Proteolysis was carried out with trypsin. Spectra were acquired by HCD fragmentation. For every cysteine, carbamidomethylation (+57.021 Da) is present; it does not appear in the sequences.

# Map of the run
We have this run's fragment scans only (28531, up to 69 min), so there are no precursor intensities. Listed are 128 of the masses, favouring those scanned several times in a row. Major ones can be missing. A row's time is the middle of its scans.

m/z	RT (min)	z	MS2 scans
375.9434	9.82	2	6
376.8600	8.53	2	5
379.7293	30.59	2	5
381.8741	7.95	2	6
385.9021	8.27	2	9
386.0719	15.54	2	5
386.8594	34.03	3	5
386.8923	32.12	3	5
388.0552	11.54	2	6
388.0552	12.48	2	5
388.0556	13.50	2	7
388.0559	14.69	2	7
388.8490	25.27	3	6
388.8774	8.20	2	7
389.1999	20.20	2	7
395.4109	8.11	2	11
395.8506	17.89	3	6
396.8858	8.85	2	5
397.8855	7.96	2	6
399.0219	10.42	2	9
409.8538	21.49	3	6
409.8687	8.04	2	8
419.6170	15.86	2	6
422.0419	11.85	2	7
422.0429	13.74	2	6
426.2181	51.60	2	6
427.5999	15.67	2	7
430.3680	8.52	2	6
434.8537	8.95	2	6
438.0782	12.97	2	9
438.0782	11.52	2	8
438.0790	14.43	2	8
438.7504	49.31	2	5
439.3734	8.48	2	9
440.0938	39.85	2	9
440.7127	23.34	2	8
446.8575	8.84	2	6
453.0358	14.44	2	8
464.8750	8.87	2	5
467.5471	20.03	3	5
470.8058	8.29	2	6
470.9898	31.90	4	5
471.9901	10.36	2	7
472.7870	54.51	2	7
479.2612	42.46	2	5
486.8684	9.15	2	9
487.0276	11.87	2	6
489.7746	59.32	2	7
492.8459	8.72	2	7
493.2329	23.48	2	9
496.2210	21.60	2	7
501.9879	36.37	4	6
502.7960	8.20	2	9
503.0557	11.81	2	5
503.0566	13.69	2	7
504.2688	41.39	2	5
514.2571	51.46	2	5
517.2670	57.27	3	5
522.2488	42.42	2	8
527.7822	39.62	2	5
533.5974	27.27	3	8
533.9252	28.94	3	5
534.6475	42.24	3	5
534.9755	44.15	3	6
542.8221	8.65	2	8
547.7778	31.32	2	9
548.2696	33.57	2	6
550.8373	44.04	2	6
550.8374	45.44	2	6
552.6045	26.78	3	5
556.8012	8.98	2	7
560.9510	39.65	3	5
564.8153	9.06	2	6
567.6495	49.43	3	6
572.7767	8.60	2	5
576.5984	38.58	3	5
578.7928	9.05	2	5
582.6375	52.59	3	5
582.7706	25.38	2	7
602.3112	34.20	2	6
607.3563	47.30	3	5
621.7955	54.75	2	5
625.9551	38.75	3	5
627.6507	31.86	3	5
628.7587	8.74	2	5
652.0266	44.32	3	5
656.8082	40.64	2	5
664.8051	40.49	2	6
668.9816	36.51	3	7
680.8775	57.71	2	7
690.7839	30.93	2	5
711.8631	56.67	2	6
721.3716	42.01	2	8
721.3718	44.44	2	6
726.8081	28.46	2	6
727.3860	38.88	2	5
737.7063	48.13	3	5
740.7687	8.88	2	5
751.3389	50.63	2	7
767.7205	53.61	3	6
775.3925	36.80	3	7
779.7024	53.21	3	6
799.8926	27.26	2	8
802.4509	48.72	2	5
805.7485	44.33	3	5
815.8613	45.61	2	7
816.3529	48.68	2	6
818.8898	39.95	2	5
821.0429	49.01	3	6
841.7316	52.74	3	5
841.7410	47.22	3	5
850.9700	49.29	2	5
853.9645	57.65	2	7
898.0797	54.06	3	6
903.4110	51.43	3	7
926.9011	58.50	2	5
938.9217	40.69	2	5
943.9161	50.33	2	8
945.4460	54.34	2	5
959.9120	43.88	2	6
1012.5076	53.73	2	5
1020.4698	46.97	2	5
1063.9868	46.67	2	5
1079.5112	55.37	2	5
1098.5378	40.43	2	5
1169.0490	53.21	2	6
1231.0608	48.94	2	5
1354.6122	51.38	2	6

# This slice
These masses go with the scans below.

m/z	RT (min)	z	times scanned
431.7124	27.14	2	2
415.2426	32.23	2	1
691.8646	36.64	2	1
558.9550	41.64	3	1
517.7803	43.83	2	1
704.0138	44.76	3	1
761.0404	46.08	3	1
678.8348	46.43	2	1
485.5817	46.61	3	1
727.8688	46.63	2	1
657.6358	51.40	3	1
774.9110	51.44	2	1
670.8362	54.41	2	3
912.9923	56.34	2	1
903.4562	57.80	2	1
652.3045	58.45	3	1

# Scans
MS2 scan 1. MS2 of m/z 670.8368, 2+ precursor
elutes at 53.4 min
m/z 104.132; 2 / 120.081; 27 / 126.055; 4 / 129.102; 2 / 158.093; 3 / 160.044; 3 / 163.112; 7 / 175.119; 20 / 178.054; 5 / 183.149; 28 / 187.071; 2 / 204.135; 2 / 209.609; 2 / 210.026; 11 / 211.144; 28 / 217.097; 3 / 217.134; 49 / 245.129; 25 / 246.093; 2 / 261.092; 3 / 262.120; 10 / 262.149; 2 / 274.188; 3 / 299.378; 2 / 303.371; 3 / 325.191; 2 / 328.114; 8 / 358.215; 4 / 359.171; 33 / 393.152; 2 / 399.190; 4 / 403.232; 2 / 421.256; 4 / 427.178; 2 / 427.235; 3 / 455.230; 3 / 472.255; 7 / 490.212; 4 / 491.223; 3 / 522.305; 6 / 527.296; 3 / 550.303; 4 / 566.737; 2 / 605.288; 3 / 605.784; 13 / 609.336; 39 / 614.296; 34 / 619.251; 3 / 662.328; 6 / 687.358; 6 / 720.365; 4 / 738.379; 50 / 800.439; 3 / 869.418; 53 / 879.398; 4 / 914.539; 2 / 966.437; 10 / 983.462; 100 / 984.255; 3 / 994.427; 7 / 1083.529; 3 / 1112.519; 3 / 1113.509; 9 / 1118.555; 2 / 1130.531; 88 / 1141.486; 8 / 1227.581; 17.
Candidate: LPFNMESTFVR
Probability correct: 99%
What each peak is:
y1	175.119
y2	274.188
y3	421.256
y4	522.305
y5	609.336
y6	738.379
y7	869.418
y8	983.462
y9	1130.531
y10	1227.581
y10²⁺	614.296
b2	211.144
b3	358.215
b4	472.255
y1-NH3	158.093
y6-H2O	720.365
y8-NH3	966.437
y9-H2O	1112.519
y9-NH3	1113.509
y10-H2O²⁺	605.288
y10-NH3²⁺	605.784
b4-NH3	455.230
a2	183.149
parent-NH3²⁺	662.328
internal PF-CO	217.134
internal PF	245.129
internal ME	261.092
internal FN	262.120
internal PFN	359.171
internal PFNM	490.212
internal PFNME	619.251
imm F	120.081

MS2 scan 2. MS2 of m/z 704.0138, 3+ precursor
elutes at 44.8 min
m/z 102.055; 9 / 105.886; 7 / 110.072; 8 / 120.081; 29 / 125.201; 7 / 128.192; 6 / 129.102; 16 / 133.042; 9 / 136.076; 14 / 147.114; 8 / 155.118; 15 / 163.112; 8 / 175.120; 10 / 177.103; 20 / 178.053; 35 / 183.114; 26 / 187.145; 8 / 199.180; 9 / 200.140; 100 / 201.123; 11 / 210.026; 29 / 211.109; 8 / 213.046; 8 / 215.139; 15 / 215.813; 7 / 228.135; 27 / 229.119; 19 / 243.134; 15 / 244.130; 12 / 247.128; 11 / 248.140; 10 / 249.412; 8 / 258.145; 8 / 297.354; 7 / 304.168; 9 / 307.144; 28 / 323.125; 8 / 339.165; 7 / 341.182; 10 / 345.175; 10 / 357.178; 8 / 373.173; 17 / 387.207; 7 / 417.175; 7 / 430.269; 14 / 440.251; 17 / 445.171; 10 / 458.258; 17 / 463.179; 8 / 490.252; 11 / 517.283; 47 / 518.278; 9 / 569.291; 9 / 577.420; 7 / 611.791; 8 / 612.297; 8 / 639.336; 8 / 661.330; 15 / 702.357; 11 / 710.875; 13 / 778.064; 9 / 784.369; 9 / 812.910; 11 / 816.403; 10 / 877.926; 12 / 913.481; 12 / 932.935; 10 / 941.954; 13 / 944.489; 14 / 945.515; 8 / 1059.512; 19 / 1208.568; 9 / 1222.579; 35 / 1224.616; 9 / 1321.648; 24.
Candidate: NLEEGFVVYDKNNAPLCK
Probability correct: 99%
What each peak is:
y1	147.114
y2	307.144
y4	517.283
y6	702.357
y7	816.403
y8	944.489
y9	1059.512
y10	1222.579
y10²⁺	611.791
y11	1321.648
y11²⁺	661.330
y12²⁺	710.875
y14²⁺	812.910
y16²⁺	941.954
b2	228.135
b3	357.178
y1-H2O	129.102
y16-H2O²⁺	932.935
b2-NH3	211.109
b3-H2O	339.165
a2	200.140
internal LE-CO	215.139
internal LE	243.134
internal DK	244.130
internal GFV	304.168
internal EEGF	463.179
imm E	102.055
imm F	120.081
imm C(cam)	133.042
imm Y	136.076
y10²⁺ iso1	612.297

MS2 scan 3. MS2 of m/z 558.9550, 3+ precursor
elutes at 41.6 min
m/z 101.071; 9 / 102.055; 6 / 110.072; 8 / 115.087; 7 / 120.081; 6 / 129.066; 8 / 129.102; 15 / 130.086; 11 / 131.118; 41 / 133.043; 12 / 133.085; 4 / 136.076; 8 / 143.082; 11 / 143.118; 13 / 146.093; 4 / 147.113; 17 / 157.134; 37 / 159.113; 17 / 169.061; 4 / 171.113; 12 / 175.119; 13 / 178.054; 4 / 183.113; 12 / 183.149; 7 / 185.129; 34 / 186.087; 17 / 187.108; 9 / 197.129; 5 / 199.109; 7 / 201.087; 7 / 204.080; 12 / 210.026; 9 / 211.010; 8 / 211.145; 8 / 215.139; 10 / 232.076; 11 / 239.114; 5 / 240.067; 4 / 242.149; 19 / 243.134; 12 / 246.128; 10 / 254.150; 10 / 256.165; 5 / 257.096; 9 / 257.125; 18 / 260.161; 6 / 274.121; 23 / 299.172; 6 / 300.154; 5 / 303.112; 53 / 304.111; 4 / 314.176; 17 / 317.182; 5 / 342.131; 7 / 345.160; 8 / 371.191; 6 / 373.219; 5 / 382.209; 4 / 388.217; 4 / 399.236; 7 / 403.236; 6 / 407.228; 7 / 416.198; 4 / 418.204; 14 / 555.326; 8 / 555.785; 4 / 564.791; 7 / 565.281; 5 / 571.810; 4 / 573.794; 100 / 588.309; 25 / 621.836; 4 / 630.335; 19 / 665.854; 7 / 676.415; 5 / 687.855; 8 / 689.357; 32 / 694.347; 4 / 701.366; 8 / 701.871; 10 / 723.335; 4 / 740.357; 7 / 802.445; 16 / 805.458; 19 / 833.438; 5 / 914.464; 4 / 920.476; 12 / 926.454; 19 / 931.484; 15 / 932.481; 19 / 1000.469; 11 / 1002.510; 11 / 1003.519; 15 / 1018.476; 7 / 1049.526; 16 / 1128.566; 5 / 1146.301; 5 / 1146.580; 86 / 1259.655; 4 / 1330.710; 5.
Candidate: LCAALPEDERLPYK
Probability correct: 99%
What each peak is:
y1	147.113
y3	407.228
y5	676.415
y6	805.458
y6²⁺	403.236
y7	920.476
y8	1049.526
y9	1146.580
y9²⁺	573.794
y10	1259.655
y10²⁺	630.335
y11	1330.710
y11²⁺	665.854
y12²⁺	701.366
b2	274.121
b3	345.160
b4	416.198
y1-H2O	129.102
y1-NH3	130.086
y9-H2O	1128.566
y9-H2O²⁺	564.791
y9-NH3²⁺	565.281
a2	246.128
internal AAL	256.165
internal CAA	303.112
internal PED	342.131
internal ERL	399.236
internal PEDERL	740.357
imm E	102.055
imm C(cam)	133.043
imm Y	136.076
y12²⁺ iso1	701.871

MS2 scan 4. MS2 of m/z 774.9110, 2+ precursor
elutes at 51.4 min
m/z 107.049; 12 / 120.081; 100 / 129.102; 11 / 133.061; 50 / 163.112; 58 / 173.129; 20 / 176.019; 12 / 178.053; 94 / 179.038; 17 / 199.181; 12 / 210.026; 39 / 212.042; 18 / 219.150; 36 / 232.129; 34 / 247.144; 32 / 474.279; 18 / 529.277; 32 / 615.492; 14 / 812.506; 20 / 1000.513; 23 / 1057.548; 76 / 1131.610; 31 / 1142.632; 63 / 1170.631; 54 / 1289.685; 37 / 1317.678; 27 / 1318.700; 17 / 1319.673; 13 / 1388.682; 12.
Candidate: GFLRPETAQGIFVN
Probability correct: 90%
What each peak is:
y1	133.061
y2	232.129
b4	474.279
b9	1000.513
b10	1057.548
b10²⁺	529.277
b11	1170.631
b12	1317.678
a11	1142.632
internal FV-CO	219.150
internal FV	247.144
imm F	120.081

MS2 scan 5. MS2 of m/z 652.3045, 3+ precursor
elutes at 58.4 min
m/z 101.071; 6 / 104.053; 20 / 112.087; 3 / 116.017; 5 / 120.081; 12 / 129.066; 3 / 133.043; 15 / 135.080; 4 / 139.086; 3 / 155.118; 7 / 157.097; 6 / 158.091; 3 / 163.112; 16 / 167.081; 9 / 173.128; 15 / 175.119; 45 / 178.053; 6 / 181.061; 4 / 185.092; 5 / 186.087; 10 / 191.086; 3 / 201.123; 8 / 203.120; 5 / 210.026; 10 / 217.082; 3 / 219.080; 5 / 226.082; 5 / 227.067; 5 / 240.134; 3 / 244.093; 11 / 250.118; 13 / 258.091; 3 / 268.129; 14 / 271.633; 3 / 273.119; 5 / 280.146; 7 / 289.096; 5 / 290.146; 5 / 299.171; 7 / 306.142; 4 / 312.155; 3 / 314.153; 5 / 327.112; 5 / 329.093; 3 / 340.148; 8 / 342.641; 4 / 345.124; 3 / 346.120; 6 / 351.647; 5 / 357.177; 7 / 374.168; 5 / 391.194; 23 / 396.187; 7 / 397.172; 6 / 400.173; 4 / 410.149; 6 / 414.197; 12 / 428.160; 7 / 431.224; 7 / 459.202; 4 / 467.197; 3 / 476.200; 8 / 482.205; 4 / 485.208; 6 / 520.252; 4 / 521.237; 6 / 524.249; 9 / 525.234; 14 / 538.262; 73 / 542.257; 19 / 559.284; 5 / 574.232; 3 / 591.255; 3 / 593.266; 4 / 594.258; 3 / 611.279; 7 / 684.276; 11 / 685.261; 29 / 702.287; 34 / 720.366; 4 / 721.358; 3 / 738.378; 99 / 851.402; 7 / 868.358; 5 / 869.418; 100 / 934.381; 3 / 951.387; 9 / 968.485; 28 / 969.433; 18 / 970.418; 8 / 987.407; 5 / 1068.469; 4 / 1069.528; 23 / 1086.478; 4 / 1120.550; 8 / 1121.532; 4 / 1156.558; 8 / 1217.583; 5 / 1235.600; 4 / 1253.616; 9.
Candidate: QDLGQCPSTVMSLFTDR
Probability correct: 99%
What each peak is:
y1	175.119
y2	290.146
y3	391.194
y4	538.262
y6	738.378
y7	869.418
y8	968.485
y9	1069.528
y10	1156.558
y11	1253.616
b2	244.093
b3	357.177
b4	414.197
b5	542.257
b6	702.287
b10	1086.478
y1-NH3	158.091
y2-NH3	273.119
y3-NH3	374.168
y4-H2O	520.252
y4-NH3	521.237
y6-H2O	720.366
y6-NH3	721.358
y7-H2O	851.402
y11-H2O	1235.600
b2-H2O	226.082
b2-NH3	227.067
b3-NH3	340.148
b4-H2O	396.187
b4-NH3	397.172
b5-H2O	524.249
b5-NH3	525.234
b6-H2O	684.276
b6-NH3	685.261
b8-H2O	868.358
b10-H2O	1068.469
a1	101.071
internal PS-CO	157.097
internal PS-H2O	167.081
internal TV-CO	173.128
internal PS	185.092
internal GQ	186.087
internal MS-CO	191.086
internal TV	201.123
internal TD	217.082
internal MS	219.080
internal CP	258.091
internal QC	289.096
internal LGQ	299.171
internal CPS-H2O	327.112
internal CPS	345.124
internal GQC	346.120
internal LGQC	459.202
imm M	104.053
imm R-NH3	112.087
imm F	120.081
imm C(cam)	133.043

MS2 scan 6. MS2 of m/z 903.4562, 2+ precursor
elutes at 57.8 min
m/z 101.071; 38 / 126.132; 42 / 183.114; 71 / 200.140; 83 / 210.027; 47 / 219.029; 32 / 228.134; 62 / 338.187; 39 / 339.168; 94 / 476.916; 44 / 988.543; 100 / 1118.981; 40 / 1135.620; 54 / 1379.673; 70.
Candidate: QVQADEFPNIEAFVAK
Probability correct: 90%
What each peak is:
y9	988.543
y10	1135.620
y12	1379.673
b2	228.134
b3-H2O	338.187
b3-NH3	339.168
a1	101.071
a2	200.140

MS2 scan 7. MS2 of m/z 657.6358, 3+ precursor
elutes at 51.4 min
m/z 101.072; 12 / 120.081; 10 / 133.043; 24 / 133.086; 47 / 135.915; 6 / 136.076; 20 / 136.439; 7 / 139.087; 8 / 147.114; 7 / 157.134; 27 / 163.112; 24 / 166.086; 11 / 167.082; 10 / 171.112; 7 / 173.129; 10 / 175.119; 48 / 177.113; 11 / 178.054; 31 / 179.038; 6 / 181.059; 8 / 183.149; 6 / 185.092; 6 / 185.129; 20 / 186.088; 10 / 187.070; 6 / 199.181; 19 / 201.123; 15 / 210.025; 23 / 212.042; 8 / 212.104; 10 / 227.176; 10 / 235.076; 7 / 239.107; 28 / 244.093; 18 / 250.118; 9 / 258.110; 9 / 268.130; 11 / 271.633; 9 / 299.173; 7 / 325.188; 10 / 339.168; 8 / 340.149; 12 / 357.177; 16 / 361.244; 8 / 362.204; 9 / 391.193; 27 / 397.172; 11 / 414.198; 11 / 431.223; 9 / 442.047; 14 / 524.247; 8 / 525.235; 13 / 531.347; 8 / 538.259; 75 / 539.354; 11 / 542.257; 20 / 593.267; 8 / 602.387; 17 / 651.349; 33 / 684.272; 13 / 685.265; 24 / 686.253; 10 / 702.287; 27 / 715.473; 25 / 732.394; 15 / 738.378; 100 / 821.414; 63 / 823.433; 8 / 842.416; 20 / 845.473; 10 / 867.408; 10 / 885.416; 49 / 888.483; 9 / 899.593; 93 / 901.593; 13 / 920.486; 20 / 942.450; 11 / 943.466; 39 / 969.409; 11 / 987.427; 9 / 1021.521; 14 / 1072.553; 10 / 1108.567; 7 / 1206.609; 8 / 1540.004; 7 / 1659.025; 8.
Against scan 5, this peptide measures about 15.99 Da heavier. Recurring here: scan 5's b3, b4, b5, b6, y1, y3, y4 and y6. Shifted by that mass: that scan's y7 to 885.416.
Candidate: QDLGQCPSTVM(ox)SLFTDR
Probability correct: 99%
What each peak is:
y1	175.119
y3	391.193
y4	538.259
y5	651.349
y6	738.378
y7	885.416
b2	244.093
b3	357.177
b4	414.198
b5	542.257
b6	702.287
b9	987.427
y7-CH4SO	821.414
y7-H2O	867.408
y8-CH4SO	920.486
y10-CH4SO	1108.567
b3-H2O	339.168
b3-NH3	340.149
b4-NH3	397.172
b5-H2O	524.247
b5-NH3	525.235
b6-H2O	684.272
b6-NH3	685.265
b9-H2O	969.409
a1	101.072
internal LGQ	299.173
imm F	120.081
imm C(cam)	133.043

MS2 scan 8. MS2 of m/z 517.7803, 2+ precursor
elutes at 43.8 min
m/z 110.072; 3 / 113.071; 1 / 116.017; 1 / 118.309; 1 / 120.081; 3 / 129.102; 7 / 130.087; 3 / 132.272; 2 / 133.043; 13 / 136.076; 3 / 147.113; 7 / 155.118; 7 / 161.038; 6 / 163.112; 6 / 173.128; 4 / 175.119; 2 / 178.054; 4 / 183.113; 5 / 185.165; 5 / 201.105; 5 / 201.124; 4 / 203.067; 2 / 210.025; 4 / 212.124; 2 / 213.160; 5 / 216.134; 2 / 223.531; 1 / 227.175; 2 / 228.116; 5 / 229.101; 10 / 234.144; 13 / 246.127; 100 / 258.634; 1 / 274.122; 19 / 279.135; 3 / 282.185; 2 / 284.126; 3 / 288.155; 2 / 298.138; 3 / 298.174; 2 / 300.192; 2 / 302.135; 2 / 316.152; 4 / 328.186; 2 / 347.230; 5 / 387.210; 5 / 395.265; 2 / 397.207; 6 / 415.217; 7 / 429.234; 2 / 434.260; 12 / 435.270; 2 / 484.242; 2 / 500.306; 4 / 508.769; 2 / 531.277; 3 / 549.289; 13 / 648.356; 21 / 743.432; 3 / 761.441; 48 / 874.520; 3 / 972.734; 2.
Candidate: CILVDSLSK
Probability correct: 99%
What each peak is:
y1	147.113
y2	234.144
y3	347.230
y4	434.260
y5	549.289
y6	648.356
y7	761.441
y8	874.520
b2	274.122
b3	387.210
y1-H2O	129.102
y1-NH3	130.087
y2-H2O	216.134
y5-H2O	531.277
y7-H2O	743.432
a1	133.043
a2	246.127
internal SL-CO	173.128
internal SL-H2O	183.113
internal LV-CO	185.165
internal SL	201.124
internal DS	203.067
internal LV	213.160
internal IL	227.175
internal VDS-H2O	284.126
internal SLS	288.155
internal DSL-H2O	298.138
internal VDS	302.135
internal DSL	316.152
internal LVD	328.186
internal LVDS	415.217

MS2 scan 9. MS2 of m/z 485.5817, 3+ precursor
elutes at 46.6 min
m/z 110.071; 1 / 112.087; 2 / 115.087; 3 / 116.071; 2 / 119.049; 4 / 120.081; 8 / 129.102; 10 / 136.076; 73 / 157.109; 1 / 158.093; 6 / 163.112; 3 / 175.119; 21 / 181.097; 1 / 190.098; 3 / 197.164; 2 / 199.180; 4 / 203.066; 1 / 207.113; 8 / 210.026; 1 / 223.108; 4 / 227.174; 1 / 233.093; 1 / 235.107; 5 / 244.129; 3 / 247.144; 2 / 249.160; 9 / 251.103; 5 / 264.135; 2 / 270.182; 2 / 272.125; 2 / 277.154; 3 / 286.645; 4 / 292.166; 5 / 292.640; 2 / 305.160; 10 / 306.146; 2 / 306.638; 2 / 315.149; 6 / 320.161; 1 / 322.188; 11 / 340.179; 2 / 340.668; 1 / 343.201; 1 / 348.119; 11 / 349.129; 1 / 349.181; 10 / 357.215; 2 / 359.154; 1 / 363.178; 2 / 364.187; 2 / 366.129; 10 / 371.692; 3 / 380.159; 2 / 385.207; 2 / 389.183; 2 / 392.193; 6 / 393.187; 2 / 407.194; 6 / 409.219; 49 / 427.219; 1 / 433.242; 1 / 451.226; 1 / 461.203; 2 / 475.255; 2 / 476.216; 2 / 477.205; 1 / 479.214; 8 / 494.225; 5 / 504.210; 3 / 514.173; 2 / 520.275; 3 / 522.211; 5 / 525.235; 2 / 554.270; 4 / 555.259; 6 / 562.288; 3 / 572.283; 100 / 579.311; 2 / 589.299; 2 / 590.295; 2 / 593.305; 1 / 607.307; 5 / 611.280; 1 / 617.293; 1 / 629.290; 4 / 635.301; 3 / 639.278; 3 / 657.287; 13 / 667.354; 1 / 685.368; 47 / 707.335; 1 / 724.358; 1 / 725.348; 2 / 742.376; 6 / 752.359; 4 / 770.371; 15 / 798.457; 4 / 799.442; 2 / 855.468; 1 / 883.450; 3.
Candidate: YKDSYLLYSFR
Probability correct: 99%
What each peak is:
y1	175.119
y2	322.188
y3	409.219
y4	572.283
y4²⁺	286.645
y5	685.368
y6	798.457
b2	292.166
b3	407.194
b4	494.225
b5	657.287
b6	770.371
b7	883.450
y1-H2O	157.109
y1-NH3	158.093
y2-NH3	305.160
y3-NH3	392.193
y4-H2O	554.270
y4-NH3	555.259
y5-H2O	667.354
b3-H2O	389.183
b4-H2O	476.216
b5-H2O	639.278
b6-H2O	752.359
a5	629.290
a6	742.376
internal LL-CO	199.180
internal DS	203.066
internal SF-CO	207.113
internal SY-CO	223.108
internal LL	227.174
internal SY-H2O	233.093
internal SF	235.107
internal KD	244.129
internal YL-CO	249.160
internal SY	251.103
internal YL	277.154
internal DSY-H2O	348.119
internal SYL	364.187
internal DSY	366.129
internal DSYL	479.214
imm R-NH3	112.087
imm F	120.081
imm Y	136.076

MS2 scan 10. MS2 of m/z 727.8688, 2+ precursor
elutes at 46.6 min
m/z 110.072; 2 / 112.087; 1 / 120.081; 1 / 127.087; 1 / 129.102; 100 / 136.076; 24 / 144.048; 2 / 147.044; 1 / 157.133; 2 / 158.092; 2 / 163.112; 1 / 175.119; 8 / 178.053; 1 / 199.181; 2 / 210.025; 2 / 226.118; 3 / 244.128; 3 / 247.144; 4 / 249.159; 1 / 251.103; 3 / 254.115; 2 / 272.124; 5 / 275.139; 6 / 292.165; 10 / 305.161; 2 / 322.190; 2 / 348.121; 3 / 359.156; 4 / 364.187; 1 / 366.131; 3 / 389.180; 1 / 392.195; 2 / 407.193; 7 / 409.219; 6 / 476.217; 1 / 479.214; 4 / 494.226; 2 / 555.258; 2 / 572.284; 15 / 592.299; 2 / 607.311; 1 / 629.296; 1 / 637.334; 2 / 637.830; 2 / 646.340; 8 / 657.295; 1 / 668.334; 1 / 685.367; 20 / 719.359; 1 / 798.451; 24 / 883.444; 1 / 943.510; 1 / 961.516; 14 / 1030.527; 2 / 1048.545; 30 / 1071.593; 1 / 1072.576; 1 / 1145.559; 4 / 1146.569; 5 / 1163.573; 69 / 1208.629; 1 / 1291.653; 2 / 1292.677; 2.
The same neutral mass as scan 9, at another charge and at about the same time. Shared peaks include that scan's b4, b5, y1, y2, y3, y4, y5 and y6.
Candidate: YKDSYLLYSFR
Probability correct: 99%
What each peak is:
y1	175.119
y2	322.190
y3	409.219
y4	572.284
y5	685.367
y6	798.451
y7	961.516
y8	1048.545
y9	1163.573
y10	1291.653
y10²⁺	646.340
b2	292.165
b3	407.193
b4	494.226
b5	657.295
y1-NH3	158.092
y2-NH3	305.161
y3-NH3	392.195
y4-NH3	555.258
y5-NH3	668.334
y7-H2O	943.510
y8-H2O	1030.527
y9-H2O	1145.559
y10-H2O²⁺	637.334
y10-NH3²⁺	637.830
b2-NH3	275.139
b3-H2O	389.180
b4-H2O	476.217
a5	629.296
parent-NH3²⁺	719.359
internal KD	244.128
internal SY	251.103
internal DSY-H2O	348.121
internal SYL	364.187
internal DSY	366.131
internal DSYL	479.214
imm R-NH3	112.087
imm F	120.081
imm Y	136.076
y9-H2O iso1	1146.569

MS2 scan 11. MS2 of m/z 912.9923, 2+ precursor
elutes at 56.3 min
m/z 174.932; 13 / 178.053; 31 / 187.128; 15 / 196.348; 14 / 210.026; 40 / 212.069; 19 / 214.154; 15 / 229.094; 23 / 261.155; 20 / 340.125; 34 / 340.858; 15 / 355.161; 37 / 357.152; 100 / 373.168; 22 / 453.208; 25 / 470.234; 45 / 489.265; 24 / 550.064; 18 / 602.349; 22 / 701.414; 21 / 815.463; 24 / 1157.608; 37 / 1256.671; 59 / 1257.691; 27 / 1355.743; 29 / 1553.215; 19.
Candidate: NNQLVVNDLNVLDLNK
Probability correct: 99%
What each peak is:
y2	261.155
y4	489.265
y5	602.349
y6	701.414
y7	815.463
y10	1157.608
y11	1256.671
y12	1355.743
b2	229.094
b3	357.152
b4	470.234
b2-NH3	212.069
b3-NH3	340.125
b4-NH3	453.208

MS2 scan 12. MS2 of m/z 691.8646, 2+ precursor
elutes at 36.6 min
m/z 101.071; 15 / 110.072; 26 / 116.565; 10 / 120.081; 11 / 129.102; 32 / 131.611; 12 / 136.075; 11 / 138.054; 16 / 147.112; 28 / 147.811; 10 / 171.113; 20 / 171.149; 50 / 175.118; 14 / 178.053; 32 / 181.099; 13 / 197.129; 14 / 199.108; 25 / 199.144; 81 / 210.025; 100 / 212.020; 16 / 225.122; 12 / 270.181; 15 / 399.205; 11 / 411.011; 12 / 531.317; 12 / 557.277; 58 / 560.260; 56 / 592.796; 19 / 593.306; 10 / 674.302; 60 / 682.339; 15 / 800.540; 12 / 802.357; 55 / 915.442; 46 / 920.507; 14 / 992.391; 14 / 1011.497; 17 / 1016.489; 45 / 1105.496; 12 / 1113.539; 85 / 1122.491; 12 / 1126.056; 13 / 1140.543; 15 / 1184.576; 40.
Candidate: VVAPTLQNPQCR
Probability correct: 99%
What each peak is:
y1	175.118
y4	560.260
y5	674.302
y6	802.357
y7	915.442
y8	1016.489
y9	1113.539
y9²⁺	557.277
y10	1184.576
y10²⁺	592.796
b2	199.144
b3	270.181
b9	920.507
a2	171.149
internal VA	171.113
internal PT	199.108
imm Q	101.071

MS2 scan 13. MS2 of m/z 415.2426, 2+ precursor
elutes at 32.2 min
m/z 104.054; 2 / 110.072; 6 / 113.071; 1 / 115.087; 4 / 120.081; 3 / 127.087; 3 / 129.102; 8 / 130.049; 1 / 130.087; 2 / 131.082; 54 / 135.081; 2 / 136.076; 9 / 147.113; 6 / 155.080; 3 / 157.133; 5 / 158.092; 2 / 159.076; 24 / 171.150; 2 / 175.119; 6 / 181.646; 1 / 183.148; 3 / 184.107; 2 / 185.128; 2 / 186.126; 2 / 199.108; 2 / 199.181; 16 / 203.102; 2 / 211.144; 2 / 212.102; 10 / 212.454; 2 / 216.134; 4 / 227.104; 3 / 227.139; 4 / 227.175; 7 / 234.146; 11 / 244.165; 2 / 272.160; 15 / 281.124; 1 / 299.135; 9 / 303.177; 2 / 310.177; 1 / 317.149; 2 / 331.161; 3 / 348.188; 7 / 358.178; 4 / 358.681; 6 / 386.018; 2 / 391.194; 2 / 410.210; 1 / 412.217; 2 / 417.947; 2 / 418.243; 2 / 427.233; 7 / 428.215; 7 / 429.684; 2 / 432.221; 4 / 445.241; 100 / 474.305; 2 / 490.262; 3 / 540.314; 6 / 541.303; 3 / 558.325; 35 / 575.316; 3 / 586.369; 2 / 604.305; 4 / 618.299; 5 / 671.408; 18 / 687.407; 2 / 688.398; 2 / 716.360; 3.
Candidate: SAILPNSK
Probability correct: 99%
What each peak is:
y1	147.113
y2	234.146
y3	348.188
y4	445.241
y5	558.325
y6	671.408
b2	159.076
b3	272.160
y1-H2O	129.102
y1-NH3	130.087
y2-H2O	216.134
y3-NH3	331.161
y4-H2O	427.233
y4-NH3	428.215
y5-H2O	540.314
y5-NH3	541.303
a2	131.082
a3	244.165
internal AI-CO	157.133
internal LP-CO	183.148
internal PN-CO	184.107
internal AI	185.128
internal IL-CO	199.181
internal LP	211.144
internal PN	212.102
internal IL	227.175
internal PNS-H2O	281.124
internal PNS	299.135
internal LPNS	412.217

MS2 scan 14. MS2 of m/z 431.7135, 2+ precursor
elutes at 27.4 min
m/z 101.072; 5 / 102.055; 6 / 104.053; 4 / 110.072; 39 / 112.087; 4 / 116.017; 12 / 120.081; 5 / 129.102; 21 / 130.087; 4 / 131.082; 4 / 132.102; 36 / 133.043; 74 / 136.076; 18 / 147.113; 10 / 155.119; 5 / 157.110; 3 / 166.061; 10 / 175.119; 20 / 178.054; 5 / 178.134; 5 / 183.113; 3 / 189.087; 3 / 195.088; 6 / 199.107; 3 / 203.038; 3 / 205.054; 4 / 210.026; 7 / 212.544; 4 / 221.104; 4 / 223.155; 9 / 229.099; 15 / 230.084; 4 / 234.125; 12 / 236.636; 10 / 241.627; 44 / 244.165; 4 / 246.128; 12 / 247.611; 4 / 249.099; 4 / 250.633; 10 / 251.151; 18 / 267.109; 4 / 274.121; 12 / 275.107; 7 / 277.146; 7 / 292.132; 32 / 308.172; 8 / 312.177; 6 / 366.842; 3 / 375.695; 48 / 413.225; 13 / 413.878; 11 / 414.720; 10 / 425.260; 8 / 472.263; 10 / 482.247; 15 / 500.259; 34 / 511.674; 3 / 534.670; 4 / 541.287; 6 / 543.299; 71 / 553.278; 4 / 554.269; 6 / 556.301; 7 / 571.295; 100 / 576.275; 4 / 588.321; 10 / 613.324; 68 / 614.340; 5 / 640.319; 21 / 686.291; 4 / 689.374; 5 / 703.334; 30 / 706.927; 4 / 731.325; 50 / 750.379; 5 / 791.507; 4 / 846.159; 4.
Candidate: RQQSACI
Probability correct: 85%
Lower-ranked matches: other 15%
What each peak is:
y1	132.102
y2	292.132
b3	413.225
b4	500.259
b4²⁺	250.633
b5	571.295
b6	731.325
y2-H2O	274.121
b4-H2O	482.247
b4-H2O²⁺	241.627
b5-H2O	553.278
b5-NH3	554.269
b5-H2O²⁺	277.146
a4	472.263
a5	543.299
a6	703.334
imm Q	101.072
imm R-NH3	112.087
imm C(cam)	133.043

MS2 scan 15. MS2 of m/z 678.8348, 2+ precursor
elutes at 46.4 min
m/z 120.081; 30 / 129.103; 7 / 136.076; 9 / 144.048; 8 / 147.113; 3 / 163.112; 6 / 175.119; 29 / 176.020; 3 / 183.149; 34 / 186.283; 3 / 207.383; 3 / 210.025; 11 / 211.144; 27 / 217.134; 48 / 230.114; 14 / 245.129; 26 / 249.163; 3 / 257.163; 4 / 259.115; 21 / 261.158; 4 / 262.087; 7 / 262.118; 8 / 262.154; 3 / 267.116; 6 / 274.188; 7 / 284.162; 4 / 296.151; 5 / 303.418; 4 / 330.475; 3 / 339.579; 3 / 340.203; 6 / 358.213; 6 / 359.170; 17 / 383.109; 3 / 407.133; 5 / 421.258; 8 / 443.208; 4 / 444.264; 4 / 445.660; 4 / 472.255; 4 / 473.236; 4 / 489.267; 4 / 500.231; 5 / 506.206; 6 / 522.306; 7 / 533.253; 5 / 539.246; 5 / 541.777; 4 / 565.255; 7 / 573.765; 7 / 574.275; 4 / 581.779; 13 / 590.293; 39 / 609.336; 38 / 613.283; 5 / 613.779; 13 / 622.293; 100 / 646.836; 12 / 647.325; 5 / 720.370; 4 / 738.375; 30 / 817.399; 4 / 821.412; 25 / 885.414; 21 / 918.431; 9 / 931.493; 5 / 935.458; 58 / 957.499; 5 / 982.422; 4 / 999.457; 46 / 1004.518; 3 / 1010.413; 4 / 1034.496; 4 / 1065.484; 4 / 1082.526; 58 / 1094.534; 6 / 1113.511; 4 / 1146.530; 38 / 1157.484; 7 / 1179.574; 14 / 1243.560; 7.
Compared with scan 1, the neutral mass is about 16.00 Da heavier. Shared peaks include that scan's b3, b4, y1, y2, y3, y4, y5 and y6. Moved by the same mass, divided by the ion's charge: scan 1's y7 to 885.414, y8 to 999.457, y9 to 1146.530, y10²⁺ to 622.293.
Candidate: LPFNM(ox)ESTFVR
Probability correct: 99%
What each peak is:
y1	175.119
y2	274.188
y3	421.258
y4	522.306
y5	609.336
y6	738.375
y7	885.414
y7²⁺	443.208
y8	999.457
y8²⁺	500.231
y9	1146.530
y9²⁺	573.765
y10²⁺	622.293
b2	211.144
b3	358.213
b4	472.255
y2-NH3	257.163
y6-H2O	720.370
y7-CH4SO	821.412
y8-CH4SO	935.458
y8-NH3	982.422
y9-CH4SO	1082.526
y9-NH3²⁺	565.255
y10-CH4SO	1179.574
y10-CH4SO²⁺	590.293
y10-H2O²⁺	613.283
y10-NH3²⁺	613.779
b3-H2O	340.203
a2	183.149
a4	444.264
parent-CH4SO²⁺	646.836
internal PF-CO	217.134
internal PF	245.129
internal NM(ox)	262.087
internal FN	262.118
internal PFN	359.170
internal PFNM(ox)	506.206
imm F	120.081

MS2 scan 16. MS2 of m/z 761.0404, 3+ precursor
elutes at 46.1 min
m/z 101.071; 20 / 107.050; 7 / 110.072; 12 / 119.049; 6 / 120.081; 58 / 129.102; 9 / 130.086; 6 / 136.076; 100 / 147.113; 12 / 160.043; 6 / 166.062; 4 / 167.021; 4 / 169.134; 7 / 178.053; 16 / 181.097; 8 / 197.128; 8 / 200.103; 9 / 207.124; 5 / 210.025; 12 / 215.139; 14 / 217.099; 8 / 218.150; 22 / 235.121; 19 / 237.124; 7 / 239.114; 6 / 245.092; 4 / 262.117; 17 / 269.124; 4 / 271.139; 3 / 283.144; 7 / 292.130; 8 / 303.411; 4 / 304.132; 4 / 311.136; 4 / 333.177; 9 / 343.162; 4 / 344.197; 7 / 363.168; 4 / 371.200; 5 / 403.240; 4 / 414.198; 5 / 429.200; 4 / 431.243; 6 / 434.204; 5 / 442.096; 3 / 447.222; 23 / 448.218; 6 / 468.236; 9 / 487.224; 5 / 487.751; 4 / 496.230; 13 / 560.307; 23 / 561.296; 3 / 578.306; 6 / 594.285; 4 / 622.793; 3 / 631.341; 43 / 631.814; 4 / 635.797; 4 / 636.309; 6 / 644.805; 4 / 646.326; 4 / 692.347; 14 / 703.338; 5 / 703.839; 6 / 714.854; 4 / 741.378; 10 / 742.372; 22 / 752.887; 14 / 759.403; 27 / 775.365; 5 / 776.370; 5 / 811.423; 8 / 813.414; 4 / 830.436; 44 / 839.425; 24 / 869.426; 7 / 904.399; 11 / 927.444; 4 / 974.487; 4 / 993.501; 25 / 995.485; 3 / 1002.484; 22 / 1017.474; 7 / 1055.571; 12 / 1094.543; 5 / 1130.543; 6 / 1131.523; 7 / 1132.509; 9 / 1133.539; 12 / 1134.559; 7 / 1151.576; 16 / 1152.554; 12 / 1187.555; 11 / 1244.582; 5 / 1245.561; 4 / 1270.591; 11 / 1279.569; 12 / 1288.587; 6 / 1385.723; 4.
Candidate: FNPHPVFYQGTYAQALNDAK
Probability correct: 99%
What each peak is:
y1	147.113
y2	218.150
y3	333.177
y4	447.222
y5	560.307
y6	631.341
y7	759.403
y8	830.436
y9	993.501
y10	1094.543
y11	1151.576
b2	262.117
b4	496.230
b6	692.347
b7	839.425
b8	1002.484
b9	1130.543
b10	1187.555
b10²⁺	594.285
b11	1288.587
b11²⁺	644.805
y1-H2O	129.102
y1-NH3	130.086
y7-H2O	741.378
y7-NH3	742.372
y7-H2O²⁺	371.200
y8-NH3	813.414
y11-H2O	1133.539
y11-NH3	1134.559
y12-NH3²⁺	631.814
b2-NH3	245.092
b11-H2O	1270.591
b11-H2O²⁺	635.797
a4	468.236
a7	811.423
a8	974.487
internal PV-CO	169.134
internal PV	197.128
internal AQ	200.103
internal PH-CO	207.124
internal PH	235.121
internal AQA	271.139
internal YQ	292.130
internal LND	343.162
internal PVF	344.197
internal YAQ	363.168
internal ALND	414.198
internal PHPV	431.243
internal YAQA	434.204
internal PHPVF	578.306
imm Q	101.071
imm H	110.072
imm F	120.081
imm Y	136.076

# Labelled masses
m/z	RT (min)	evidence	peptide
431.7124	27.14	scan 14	RQQSACI
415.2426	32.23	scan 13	SAILPNSK
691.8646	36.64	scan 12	VVAPTLQNPQCR
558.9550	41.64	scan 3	LCAALPEDERLPYK
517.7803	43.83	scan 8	CILVDSLSK
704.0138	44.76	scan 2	NLEEGFVVYDKNNAPLCK
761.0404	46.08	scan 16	FNPHPVFYQGTYAQALNDAK
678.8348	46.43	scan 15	LPFNM(ox)ESTFVR
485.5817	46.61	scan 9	YKDSYLLYSFR
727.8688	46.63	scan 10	YKDSYLLYSFR
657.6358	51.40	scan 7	QDLGQCPSTVM(ox)SLFTDR
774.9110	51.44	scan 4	GFLRPETAQGIFVN
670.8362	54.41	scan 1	LPFNMESTFVR
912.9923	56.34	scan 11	NNQLVVNDLNVLDLNK
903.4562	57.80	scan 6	QVQADEFPNIEAFVAK
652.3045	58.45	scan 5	QDLGQCPSTVMSLFTDR